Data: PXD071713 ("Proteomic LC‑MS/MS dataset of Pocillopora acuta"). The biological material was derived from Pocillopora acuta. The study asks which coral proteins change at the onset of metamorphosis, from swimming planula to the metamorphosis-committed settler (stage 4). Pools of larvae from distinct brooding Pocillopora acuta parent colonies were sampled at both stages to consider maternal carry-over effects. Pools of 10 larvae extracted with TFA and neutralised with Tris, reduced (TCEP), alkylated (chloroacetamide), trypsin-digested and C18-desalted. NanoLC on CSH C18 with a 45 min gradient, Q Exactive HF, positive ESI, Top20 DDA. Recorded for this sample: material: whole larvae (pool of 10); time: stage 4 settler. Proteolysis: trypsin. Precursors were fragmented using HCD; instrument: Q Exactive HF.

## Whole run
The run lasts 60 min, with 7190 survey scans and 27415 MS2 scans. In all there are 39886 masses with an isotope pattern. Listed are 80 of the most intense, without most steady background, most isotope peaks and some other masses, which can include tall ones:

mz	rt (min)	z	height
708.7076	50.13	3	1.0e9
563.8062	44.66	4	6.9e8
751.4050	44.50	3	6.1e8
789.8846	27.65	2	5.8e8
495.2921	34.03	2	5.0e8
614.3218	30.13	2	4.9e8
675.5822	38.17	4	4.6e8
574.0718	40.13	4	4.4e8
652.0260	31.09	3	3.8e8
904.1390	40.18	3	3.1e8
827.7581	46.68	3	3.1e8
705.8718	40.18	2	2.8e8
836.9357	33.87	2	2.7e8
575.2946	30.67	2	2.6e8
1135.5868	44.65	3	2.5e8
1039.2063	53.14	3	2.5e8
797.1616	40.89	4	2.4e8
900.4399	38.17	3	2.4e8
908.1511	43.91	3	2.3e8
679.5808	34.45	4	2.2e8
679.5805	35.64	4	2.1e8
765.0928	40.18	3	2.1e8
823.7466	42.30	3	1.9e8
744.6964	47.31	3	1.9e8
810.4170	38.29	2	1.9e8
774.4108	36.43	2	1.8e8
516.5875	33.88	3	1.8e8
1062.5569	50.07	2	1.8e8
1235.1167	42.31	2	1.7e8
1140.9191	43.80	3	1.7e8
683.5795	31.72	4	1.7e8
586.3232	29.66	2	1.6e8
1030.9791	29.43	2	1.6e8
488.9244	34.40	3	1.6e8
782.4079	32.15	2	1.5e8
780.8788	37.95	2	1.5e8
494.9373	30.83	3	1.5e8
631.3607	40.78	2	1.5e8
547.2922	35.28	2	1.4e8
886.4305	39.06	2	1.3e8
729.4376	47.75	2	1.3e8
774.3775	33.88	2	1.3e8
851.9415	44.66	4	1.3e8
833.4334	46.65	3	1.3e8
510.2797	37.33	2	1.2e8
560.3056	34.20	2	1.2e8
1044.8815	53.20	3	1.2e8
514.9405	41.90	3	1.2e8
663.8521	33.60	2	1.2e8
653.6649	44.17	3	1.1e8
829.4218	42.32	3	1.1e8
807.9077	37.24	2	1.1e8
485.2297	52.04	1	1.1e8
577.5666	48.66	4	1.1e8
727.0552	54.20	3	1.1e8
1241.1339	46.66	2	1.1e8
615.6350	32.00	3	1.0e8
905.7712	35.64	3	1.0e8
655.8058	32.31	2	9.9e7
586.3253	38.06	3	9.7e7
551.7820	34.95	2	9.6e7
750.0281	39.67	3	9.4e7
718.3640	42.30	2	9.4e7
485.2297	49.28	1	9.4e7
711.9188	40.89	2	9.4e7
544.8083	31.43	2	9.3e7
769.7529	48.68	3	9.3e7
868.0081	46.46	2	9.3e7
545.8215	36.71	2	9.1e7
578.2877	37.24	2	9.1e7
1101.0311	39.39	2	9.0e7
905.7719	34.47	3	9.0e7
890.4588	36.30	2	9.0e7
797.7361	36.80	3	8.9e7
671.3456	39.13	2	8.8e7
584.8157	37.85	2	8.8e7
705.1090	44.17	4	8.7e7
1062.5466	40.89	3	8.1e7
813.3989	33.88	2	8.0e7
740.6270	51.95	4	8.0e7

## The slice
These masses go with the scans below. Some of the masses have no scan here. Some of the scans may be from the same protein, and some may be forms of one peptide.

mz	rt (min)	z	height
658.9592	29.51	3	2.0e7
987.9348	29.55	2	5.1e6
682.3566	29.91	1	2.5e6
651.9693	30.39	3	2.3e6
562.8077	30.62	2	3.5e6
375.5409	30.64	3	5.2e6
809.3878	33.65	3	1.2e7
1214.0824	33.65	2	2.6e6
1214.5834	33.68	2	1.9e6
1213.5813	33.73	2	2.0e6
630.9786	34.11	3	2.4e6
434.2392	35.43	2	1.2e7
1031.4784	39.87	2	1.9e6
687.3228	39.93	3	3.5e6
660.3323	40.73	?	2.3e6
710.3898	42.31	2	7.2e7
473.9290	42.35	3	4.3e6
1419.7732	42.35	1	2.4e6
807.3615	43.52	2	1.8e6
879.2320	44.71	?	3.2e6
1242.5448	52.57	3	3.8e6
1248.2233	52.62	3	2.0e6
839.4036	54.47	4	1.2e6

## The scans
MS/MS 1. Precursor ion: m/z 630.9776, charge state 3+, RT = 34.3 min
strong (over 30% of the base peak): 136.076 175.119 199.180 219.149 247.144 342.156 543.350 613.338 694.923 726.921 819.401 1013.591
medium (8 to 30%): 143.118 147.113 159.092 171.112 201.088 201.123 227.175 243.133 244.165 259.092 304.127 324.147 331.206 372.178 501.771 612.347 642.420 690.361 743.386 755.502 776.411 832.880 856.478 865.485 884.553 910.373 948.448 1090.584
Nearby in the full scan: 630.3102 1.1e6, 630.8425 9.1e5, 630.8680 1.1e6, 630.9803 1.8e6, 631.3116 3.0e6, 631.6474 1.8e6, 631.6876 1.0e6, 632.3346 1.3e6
Interpreted peaks: none made
Sequences that fit: unassigned

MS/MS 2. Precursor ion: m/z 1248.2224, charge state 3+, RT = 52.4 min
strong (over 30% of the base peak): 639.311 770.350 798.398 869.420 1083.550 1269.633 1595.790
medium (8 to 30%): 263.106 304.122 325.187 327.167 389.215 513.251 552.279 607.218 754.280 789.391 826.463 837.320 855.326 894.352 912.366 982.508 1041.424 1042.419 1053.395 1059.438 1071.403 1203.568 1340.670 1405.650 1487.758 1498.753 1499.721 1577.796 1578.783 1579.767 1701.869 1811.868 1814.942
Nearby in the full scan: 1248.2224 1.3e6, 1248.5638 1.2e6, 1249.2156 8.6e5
Interpreted peaks: 389.215 [y3] | 552.279 [y4] | 639.311 [y5] | 770.350 [y6] | 869.420 [y7] | 982.508 [y8] | 1083.550 [y9] | 1269.633 [y10] | 1340.670 [y11] | 1498.753 [y13] | 1595.790 [y14] | 798.398 [y14^2] | 1811.868 [y16] | 912.366 [b8] | 1059.438 [b9] | 1577.796 [y14-H2O] | 789.391 [y14-H2O^2] | 1041.424 [b9-H2O] | 1042.419 [b9-NH3] | 263.106 [int FD] | 327.167 [int PGTA] | 513.251 [int PGTAW]
Sequences that fit:
- LFDDYGNSFP(+15.99)AYC(+57.02)DFTSEPGTAWTLVMSYNQK at M+2 | probable
Protein: Fibrinogen C-terminal domain-containing protein (pdam_00023543, A0A3M6TLC3, Pocillopora damicornis)

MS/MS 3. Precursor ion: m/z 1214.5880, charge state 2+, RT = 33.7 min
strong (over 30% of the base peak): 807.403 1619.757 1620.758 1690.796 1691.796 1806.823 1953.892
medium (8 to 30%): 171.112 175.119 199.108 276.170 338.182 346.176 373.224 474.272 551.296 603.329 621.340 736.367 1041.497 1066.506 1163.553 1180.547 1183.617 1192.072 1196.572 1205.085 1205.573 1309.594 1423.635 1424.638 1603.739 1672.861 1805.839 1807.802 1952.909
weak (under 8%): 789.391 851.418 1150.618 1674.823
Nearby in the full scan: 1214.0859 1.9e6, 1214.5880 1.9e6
Interpreted peaks: 175.119 [y1] | 338.182 [y2] | 551.296 [y4] | 851.418 [y6] | 1066.506 [y8] | 1180.547 [y9] | 1309.594 [y10] | 1423.635 [y11] | 1619.757 [y13] | 1690.796 [y14] | 199.108 [b2] | 346.176 [b3] | 474.272 [b4] | 621.340 [b5] | 736.367 [b6] | 807.403 [b7] | 603.329 [b5-H2O] | 789.391 [b7-H2O] | 171.112 [a2] | 276.170 [int FK] | 373.224 [int PFK] | 1424.638 [y11+i] | 1620.758 [y13+i] | 1691.796 [y14+i]
Sequences that fit:
- TPFKFDAPVNENSQNWNVYR at M+2 | probable
Protein: Fibrinogen C-terminal domain-containing protein (pdam_00023543, A0A3M6TLC3, Pocillopora damicornis)

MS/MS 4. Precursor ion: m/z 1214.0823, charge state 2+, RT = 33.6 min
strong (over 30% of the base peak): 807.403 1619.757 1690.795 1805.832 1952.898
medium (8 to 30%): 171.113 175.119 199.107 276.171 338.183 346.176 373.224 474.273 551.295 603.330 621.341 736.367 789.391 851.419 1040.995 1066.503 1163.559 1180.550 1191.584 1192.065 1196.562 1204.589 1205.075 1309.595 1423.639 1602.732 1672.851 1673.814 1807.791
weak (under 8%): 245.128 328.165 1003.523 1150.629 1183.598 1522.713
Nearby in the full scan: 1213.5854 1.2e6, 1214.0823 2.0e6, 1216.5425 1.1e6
Interpreted peaks: 175.119 [y1] | 338.183 [y2] | 551.295 [y4] | 851.419 [y6] | 1066.503 [y8] | 1180.550 [y9] | 1309.595 [y10] | 1423.639 [y11] | 1522.713 [y12] | 1619.757 [y13] | 1690.795 [y14] | 1805.832 [y15] | 1952.898 [y16] | 1040.995 [y17^2] | 199.107 [b2] | 346.176 [b3] | 474.273 [b4] | 621.341 [b5] | 736.367 [b6] | 807.403 [b7] | 1003.523 [b9] | 1602.732 [y13-NH3] | 328.165 [b3-H2O] | 603.330 [b5-H2O] | 789.391 [b7-H2O] | 171.113 [a2] | 1204.589 [precursor-H2O^2] | 1205.075 [precursor-NH3^2] | 245.128 [int PF] | 276.171 [int FK] | 373.224 [int PFK]
Sequences that fit:
- TPFKFDAPVNENSQNWNVYR at M+1 | confident
Protein: Fibrinogen C-terminal domain-containing protein (pdam_00023543, A0A3M6TLC3, Pocillopora damicornis)

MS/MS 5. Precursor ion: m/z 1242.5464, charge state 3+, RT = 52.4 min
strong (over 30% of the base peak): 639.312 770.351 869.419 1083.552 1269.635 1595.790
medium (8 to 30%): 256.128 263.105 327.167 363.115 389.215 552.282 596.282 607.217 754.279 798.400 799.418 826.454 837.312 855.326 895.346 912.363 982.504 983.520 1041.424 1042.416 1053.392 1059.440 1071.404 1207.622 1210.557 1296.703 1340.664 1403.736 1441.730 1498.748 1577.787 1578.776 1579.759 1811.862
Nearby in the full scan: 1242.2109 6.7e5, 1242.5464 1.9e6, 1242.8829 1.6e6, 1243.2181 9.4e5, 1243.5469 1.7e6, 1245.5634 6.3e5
Interpreted peaks: 389.215 [y3] | 552.282 [y4] | 639.312 [y5] | 770.351 [y6] | 869.419 [y7] | 982.504 [y8] | 1083.552 [y9] | 1269.635 [y10] | 1340.664 [y11] | 1441.730 [y12] | 1498.748 [y13] | 1595.790 [y14] | 798.400 [y14^2] | 1811.862 [y16] | 912.363 [b8] | 1059.440 [b9] | 1577.787 [y14-H2O] | 1578.776 [y14-NH3] | 895.346 [b8-NH3] | 1041.424 [b9-H2O] | 1042.416 [b9-NH3] | 256.128 [int PGT] | 263.105 [int FD] | 327.167 [int PGTA] | 607.217 [int PAYC(+57.02)D]
Sequences that fit:
- LFDDYGNSFPAYC(+57.02)DFTSEPGTAWTLVMSYNQK at M+1 | probable
Protein: Fibrinogen C-terminal domain-containing protein (pdam_00023543, A0A3M6TLC3, Pocillopora damicornis)

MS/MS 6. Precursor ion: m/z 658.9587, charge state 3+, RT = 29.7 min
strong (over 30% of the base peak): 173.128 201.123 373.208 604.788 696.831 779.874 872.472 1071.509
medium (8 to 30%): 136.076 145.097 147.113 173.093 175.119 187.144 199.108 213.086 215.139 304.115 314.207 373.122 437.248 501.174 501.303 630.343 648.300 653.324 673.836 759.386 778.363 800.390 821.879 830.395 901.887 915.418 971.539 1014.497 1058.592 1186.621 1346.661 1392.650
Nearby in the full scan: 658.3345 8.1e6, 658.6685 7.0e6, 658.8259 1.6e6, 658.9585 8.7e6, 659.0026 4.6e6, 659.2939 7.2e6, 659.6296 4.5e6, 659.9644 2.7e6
Interpreted peaks: 175.119 [y1] | 437.248 [y3] | 653.324 [y5] | 800.390 [y6] | 915.418 [y7] | 1014.497 [y8] | 1071.509 [y9] | 604.788 [y10^2] | 648.300 [y11^2] | 1392.650 [y12] | 696.831 [y12^2] | 778.363 [y13^2] | 821.879 [y14^2] | 901.887 [y15^2] | 173.093 [b2] | 145.097 [a2] | 136.076 [Imm-Y]
Sequences that fit:
- ATC(+57.02)SYPSHGVDFTDYVR | confident
Protein: Fibrinogen C-terminal domain-containing protein (pdam_00023543, A0A3M6TLC3, Pocillopora damicornis)
Probable co-eluting peptide: SLLTPDC(+57.02)GASVLEEKPEK (3+, m/z 658.33): 147.113 [y1] | 201.123 [b2] | 314.207 [b3] | 373.208 [y3] | 501.303 [y4] | 630.343 [y5] | 759.386 [y6] | 872.472 [y7] | 971.539 [y8] | 1346.661 [y12]

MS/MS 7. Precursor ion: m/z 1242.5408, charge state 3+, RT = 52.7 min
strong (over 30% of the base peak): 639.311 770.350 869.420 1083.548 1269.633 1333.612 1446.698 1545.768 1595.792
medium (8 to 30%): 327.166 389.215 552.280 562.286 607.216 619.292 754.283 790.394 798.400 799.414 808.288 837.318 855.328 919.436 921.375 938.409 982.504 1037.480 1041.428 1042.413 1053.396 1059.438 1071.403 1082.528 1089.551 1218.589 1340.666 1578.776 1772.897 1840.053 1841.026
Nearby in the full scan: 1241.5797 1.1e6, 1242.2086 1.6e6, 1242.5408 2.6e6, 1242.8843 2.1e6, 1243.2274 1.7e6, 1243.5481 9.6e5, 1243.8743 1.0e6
Interpreted peaks: 389.215 [y3] | 552.280 [y4] | 639.311 [y5] | 770.350 [y6] | 869.420 [y7] | 982.504 [y8] | 1083.548 [y9] | 1269.633 [y10] | 1340.666 [y11] | 1595.792 [y14] | 798.400 [y14^2] | 1333.612 [y23^2] | 1059.438 [b9] | 1578.776 [y14-NH3] | 1041.428 [b9-H2O] | 1042.413 [b9-NH3] | 327.166 [int PGTA] | 607.216 [int PAYC(+57.02)D] | 754.283 [int PAYC(+57.02)DF]
Sequences that fit:
- LFDDYGNSFPAYC(+57.02)DFTSEPGTAWTLVMSYNQK at M+1 | likely
- LFDDYGN(+0.98)SFPAYC(+57.02)DFTSEPGTAWTLVMSYNQK | unlikely
Deamidation and a 13C precursor both add about 1 Da.
Protein: Fibrinogen C-terminal domain-containing protein (pdam_00023543, A0A3M6TLC3, Pocillopora damicornis)

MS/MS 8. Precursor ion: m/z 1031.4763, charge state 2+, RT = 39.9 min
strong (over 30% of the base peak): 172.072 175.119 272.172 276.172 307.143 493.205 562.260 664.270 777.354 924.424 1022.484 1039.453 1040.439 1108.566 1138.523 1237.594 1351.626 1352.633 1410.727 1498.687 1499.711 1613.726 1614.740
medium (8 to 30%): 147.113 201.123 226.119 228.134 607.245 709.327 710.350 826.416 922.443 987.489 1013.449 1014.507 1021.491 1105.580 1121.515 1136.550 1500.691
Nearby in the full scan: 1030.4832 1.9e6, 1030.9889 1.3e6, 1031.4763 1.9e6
Interpreted peaks: 147.113 [y1] | 307.143 [y2] | 493.205 [y4] | 607.245 [y5] | 664.270 [y6] | 777.354 [y7] | 924.424 [y8] | 1039.453 [y9] | 1138.523 [y10] | 1237.594 [y11] | 1351.626 [y12] | 1498.687 [y13] | 1613.726 [y14] | 172.072 [b2] | 562.260 [b5] | 709.327 [b6] | 922.443 [b8] | 1021.491 [b9] | 1136.550 [b10] | 276.172 [int FK] | 1352.633 [y12+i] | 1614.740 [y14+i]
Sequences that fit:
- GNFKDFNVVDFLGNGEC(+57.02)K at M+2 | confident
Protein: Fibrinogen C-terminal domain-containing protein (pdam_00023543, A0A3M6TLC3, Pocillopora damicornis)

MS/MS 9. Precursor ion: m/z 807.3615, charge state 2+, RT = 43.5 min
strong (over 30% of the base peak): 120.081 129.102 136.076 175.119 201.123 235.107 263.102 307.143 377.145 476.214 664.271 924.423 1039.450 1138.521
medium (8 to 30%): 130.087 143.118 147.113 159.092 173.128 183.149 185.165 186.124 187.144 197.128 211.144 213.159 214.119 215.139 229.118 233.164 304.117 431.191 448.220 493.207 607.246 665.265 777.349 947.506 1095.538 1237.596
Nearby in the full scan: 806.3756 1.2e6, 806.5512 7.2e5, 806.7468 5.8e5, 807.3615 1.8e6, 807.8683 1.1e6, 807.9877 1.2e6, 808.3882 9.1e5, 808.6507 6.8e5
Interpreted peaks: 147.113 [y1] | 307.143 [y2] | 493.207 [y4] | 607.246 [y5] | 664.271 [y6] | 777.349 [y7] | 924.423 [y8] | 1039.450 [y9] | 1138.521 [y10] | 1237.596 [y11] | 263.102 [b2] | 377.145 [b3] | 476.214 [b4] | 129.102 [y1-H2O] | 130.087 [y1-NH3] | 235.107 [a2] | 448.220 [a4] | 186.124 [int NV-CO] | 214.119 [int NV] | 120.081 [Imm-F]
Sequences that fit:
- DFNVVDFLGNGEC(+57.02)K | probable
Protein: Fibrinogen C-terminal domain-containing protein (pdam_00023543, A0A3M6TLC3, Pocillopora damicornis)

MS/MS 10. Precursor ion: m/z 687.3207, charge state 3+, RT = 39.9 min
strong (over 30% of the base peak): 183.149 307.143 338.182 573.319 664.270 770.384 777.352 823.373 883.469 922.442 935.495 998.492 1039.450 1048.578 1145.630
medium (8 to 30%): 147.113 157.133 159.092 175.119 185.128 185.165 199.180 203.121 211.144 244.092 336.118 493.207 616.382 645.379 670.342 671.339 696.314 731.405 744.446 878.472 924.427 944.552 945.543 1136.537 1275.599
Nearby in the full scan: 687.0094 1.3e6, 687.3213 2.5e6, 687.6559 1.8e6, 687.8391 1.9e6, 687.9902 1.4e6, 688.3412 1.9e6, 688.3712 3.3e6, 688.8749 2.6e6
Against scan 9, the neutral mass is about 446.23 Da heavier. Shared peaks include scan 9's y1, y2, y4, y6, y7, y8 and y9. Moved by the same mass: scan 9's b3 to 823.373 (b7 here), b4 to 922.442 (b8 here).
Interpreted peaks: 147.113 [y1] | 307.143 [y2] | 493.207 [y4] | 664.270 [y6] | 777.352 [y7] | 924.427 [y8] | 1039.450 [y9] | 823.373 [b7] | 922.442 [b8] | 1136.537 [b10]
Sequences that fit:
- GNFKDFNVVDFLGNGEC(+57.02)K | confident
Protein: Fibrinogen C-terminal domain-containing protein (pdam_00023543, A0A3M6TLC3, Pocillopora damicornis)

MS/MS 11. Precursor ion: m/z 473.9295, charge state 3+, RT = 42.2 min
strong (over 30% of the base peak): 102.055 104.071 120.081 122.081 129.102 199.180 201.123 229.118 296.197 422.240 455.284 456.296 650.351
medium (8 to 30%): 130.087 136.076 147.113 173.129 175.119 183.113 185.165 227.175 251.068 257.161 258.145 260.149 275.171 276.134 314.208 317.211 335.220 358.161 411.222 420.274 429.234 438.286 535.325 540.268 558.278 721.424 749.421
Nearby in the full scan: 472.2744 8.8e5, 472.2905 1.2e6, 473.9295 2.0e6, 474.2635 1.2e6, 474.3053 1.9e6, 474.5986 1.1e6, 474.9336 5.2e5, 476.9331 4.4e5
Interpreted peaks: 147.113 [y1] | 275.171 [y2] | 422.240 [y3] | 535.325 [y4] | 650.351 [y5] | 749.421 [y6] | 201.123 [b2] | 314.208 [b3] | 129.102 [y1-H2O] | 130.087 [y1-NH3] | 257.161 [y2-H2O] | 258.145 [y2-NH3] | 183.113 [b2-H2O] | 296.197 [b3-H2O] | 173.129 [a2] | 358.161 [int VEE] | 429.234 [int SIVE] | 102.055 [Imm-E] | 120.081 [Imm-F]
Sequences that fit:
- ISIVEEVDLFQK | confident
Protein: Uncharacterized protein (PMEA_00019196, A0AAU9X8E0, Pocillopora meandrina)

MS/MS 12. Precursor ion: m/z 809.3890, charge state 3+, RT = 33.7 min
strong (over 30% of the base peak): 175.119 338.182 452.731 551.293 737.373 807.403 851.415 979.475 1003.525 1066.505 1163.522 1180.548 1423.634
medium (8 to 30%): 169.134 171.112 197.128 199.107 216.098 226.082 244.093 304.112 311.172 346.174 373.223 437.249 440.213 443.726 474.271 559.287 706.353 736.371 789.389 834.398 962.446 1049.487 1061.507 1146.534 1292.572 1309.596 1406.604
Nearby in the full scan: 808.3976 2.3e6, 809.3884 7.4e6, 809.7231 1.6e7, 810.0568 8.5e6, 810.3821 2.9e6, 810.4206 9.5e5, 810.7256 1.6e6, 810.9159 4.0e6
Interpreted peaks: 175.119 [y1] | 338.182 [y2] | 437.249 [y3] | 551.293 [y4] | 737.373 [y5] | 851.415 [y6] | 979.475 [y7] | 1066.505 [y8] | 1180.548 [y9] | 1309.596 [y10] | 1423.634 [y11] | 199.107 [b2] | 346.174 [b3] | 474.271 [b4] | 311.172 [b5^2] | 736.371 [b6] | 807.403 [b7] | 452.731 [b8^2] | 1003.525 [b9] | 559.287 [b10^2] | 962.446 [y7-NH3] | 1049.487 [y8-NH3] | 1163.522 [y9-NH3] | 1292.572 [y10-NH3] | 1406.604 [y11-NH3] | 789.389 [b7-H2O] | 443.726 [b8-H2O^2] | 171.112 [a2] | 169.134 [int PV-CO] | 197.128 [int PV] | 216.098 [int SQ] | 226.082 [int NE-H2O] | 244.093 [int NE] | 373.223 [int PFK] | 440.213 [int PVNE] | 706.353 [int PFKFDA]
Sequences that fit:
- TPFKFDAPVNENSQNWNVYR | confident
Protein: Fibrinogen C-terminal domain-containing protein (pdam_00023543, A0A3M6TLC3, Pocillopora damicornis)

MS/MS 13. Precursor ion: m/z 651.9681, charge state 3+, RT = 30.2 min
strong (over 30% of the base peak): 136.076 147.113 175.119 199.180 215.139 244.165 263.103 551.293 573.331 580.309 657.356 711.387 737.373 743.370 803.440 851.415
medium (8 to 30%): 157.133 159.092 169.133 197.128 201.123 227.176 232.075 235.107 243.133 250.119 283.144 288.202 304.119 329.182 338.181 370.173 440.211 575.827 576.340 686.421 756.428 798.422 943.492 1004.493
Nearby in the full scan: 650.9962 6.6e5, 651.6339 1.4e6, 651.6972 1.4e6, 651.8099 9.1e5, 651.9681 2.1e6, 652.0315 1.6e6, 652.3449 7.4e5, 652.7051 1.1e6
Interpreted peaks: 175.119 [y1] | 338.181 [y2] | 551.293 [y4] | 737.373 [y5] | 851.415 [y6] | 263.103 [b2] | 235.107 [a2] | 440.211 [int PVNE] | 136.076 [Imm-Y] | 159.092 [Imm-W]
Sequences that fit:
- FDAPVNENSQNWNVYR at M+1 | probable
Protein: Fibrinogen C-terminal domain-containing protein (pdam_00023543, A0A3M6TLC3, Pocillopora damicornis)

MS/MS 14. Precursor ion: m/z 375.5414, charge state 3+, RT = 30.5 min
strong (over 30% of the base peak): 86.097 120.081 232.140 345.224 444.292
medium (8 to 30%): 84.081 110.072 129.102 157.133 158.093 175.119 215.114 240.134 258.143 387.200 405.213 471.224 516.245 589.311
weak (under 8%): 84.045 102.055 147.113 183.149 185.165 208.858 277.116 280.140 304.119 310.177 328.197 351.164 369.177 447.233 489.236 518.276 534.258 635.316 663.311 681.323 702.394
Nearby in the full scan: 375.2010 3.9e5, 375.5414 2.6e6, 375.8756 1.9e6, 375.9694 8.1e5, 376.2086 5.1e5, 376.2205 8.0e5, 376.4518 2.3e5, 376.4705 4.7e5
Interpreted peaks: 175.119 [y1] | 232.140 [y2] | 345.224 [y3] | 444.292 [y4] | 258.143 [b2] | 534.258 [b4] | 681.323 [b5] | 158.093 [y1-NH3] | 215.114 [y2-NH3] | 328.197 [y3-NH3] | 240.134 [b2-H2O] | 369.177 [b3-H2O] | 516.245 [b4-H2O] | 663.311 [b5-H2O] | 102.055 [a1] | 277.116 [int EF] | 387.200 [int KEF-H2O] | 405.213 [int KEF] | 84.045 [Imm-E-H2O] | 84.081 [Imm-K-NH3] | 86.097 [Imm-L/I] | 120.081 [Imm-F]
Sequences that fit:
- EKEFFVLGR | confident
Protein: Uncharacterized protein (PMEA_00019196, A0AAU9X8E0, Pocillopora meandrina)

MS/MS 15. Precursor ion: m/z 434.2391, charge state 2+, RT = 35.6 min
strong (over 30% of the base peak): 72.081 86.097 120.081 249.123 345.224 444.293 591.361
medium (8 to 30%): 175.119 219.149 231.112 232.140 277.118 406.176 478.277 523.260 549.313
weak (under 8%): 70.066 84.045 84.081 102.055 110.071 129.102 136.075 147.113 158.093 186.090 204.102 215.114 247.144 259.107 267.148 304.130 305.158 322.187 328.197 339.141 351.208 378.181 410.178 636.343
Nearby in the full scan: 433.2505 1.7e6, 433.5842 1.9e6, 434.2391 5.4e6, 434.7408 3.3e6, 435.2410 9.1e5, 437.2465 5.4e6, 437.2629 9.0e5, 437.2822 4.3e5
Against scan 14, this peptide measures about 257.14 Da lighter. Shared peaks include scan 14's y1, y2, y3 and y4. Moved by the same mass: scan 14's b4 to 277.118 (b2 here).
Interpreted peaks: 175.119 [y1] | 232.140 [y2] | 345.224 [y3] | 444.293 [y4] | 591.361 [y5] | 277.118 [b2] | 523.260 [b4] | 636.343 [b5] | 158.093 [y1-NH3] | 215.114 [y2-NH3] | 328.197 [y3-NH3] | 259.107 [b2-H2O] | 406.176 [b3-H2O] | 102.055 [a1] | 249.123 [a2] | 219.149 [int FV-CO] | 247.144 [int FV] | 72.081 [Imm-V] | 84.045 [Imm-E-H2O] | 86.097 [Imm-L/I] | 120.081 [Imm-F]
Sequences that fit:
- EFFVLGR | confident
Protein: Uncharacterized protein (PMEA_00019196, A0AAU9X8E0, Pocillopora meandrina)

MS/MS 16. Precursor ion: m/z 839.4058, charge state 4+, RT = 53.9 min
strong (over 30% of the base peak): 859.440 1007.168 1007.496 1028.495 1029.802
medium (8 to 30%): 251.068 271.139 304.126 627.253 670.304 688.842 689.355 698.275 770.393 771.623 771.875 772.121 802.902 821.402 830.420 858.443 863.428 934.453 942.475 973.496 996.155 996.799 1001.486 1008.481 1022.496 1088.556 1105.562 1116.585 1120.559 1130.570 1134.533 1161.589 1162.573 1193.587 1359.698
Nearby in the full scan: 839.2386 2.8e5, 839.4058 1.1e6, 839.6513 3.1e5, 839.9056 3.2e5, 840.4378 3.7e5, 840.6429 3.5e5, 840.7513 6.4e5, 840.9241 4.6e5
Interpreted peaks: 1162.573 [y10] | 688.842 [y12^2] | 802.902 [y14^2] | 859.440 [y15^2] | 1193.587 [y20^2] | 996.155 [y25^3] | 1028.495 [y26^3] | 771.623 [y26^4] | 271.139 [b3] | 1161.589 [y20-CH4SO^2] | 771.875 [y26^4+i] | 772.121 [y26^4+2i]
Sequences that fit:
- GNVPADNYHFFM(+15.99)NILLDTLRDEIAAC(+57.02)AEK at M+1 | likely
- GNVPADNYHFFM(+15.99)N(+0.98)ILLDTLRDEIAAC(+57.02)AEK | unlikely
Deamidation and a 13C precursor both add about 1 Da.
Protein: 26S proteasome non-ATPase regulatory subunit 8 (pdam_00002909, A0A3M6U8M4, Pocillopora damicornis), if the peptide is right

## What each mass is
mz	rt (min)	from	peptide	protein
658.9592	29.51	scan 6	ATC(+57.02)SYPSHGVDFTDYVR	Fibrinogen C-terminal domain-containing protein (A0A3M6TLC3)
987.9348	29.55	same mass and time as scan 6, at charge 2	ATC(+57.02)SYPSHGVDFTDYVR	Fibrinogen C-terminal domain-containing protein (A0A3M6TLC3)
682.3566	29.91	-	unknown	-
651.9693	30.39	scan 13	FDAPVNENSQNWNVYR at M+1	Fibrinogen C-terminal domain-containing protein (A0A3M6TLC3)
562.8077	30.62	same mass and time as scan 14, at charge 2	EKEFFVLGR	Uncharacterized protein (A0AAU9X8E0)
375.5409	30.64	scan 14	EKEFFVLGR	Uncharacterized protein (A0AAU9X8E0)
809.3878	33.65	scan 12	TPFKFDAPVNENSQNWNVYR	Fibrinogen C-terminal domain-containing protein (A0A3M6TLC3)
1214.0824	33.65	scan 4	TPFKFDAPVNENSQNWNVYR at M+1	Fibrinogen C-terminal domain-containing protein (A0A3M6TLC3)
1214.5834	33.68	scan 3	TPFKFDAPVNENSQNWNVYR at M+2	Fibrinogen C-terminal domain-containing protein (A0A3M6TLC3)
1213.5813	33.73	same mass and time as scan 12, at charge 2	TPFKFDAPVNENSQNWNVYR	Fibrinogen C-terminal domain-containing protein (A0A3M6TLC3)
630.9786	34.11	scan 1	unknown	-
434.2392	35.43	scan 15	EFFVLGR	Uncharacterized protein (A0AAU9X8E0)
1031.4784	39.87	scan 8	GNFKDFNVVDFLGNGEC(+57.02)K at M+2	Fibrinogen C-terminal domain-containing protein (A0A3M6TLC3)
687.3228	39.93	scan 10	GNFKDFNVVDFLGNGEC(+57.02)K	Fibrinogen C-terminal domain-containing protein (A0A3M6TLC3)
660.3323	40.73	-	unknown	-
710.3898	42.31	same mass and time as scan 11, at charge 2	ISIVEEVDLFQK	Uncharacterized protein (A0AAU9X8E0)
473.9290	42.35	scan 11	ISIVEEVDLFQK	Uncharacterized protein (A0AAU9X8E0)
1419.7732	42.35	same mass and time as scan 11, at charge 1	ISIVEEVDLFQK	Uncharacterized protein (A0AAU9X8E0)
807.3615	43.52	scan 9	DFNVVDFLGNGEC(+57.02)K	Fibrinogen C-terminal domain-containing protein (A0A3M6TLC3)
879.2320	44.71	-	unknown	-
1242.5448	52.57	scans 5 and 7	LFDDYGNSFPAYC(+57.02)DFTSEPGTAWTLVMSYNQK at M+1	Fibrinogen C-terminal domain-containing protein (A0A3M6TLC3)
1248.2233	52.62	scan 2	LFDDYGNSFP(+15.99)AYC(+57.02)DFTSEPGTAWTLVMSYNQK at M+2	Fibrinogen C-terminal domain-containing protein (A0A3M6TLC3)
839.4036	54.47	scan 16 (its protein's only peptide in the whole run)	GNVPADNYHFFM(+15.99)NILLDTLRDEIAAC(+57.02)AEK at M+1 (uncertain)	26S proteasome non-ATPase regulatory subunit 8 (A0A3M6U8M4), if the peptide is right (rests on one peptide)

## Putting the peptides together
- Scans 2, 3, 4, 5, 6, 7, 8, 9, 10, 12 and 13: 6 peptides of Fibrinogen C-terminal domain-containing protein (pdam_00023543, A0A3M6TLC3, Pocillopora damicornis). These scans cover residues 73-104, 114-133 and 151-185 of its 265 residues.
- Scans 11, 14 and 15: 3 peptides of Uncharacterized protein (PMEA_00019196, A0AAU9X8E0, Pocillopora meandrina). These scans cover residues 38-46 and 56-67 of its 194 residues.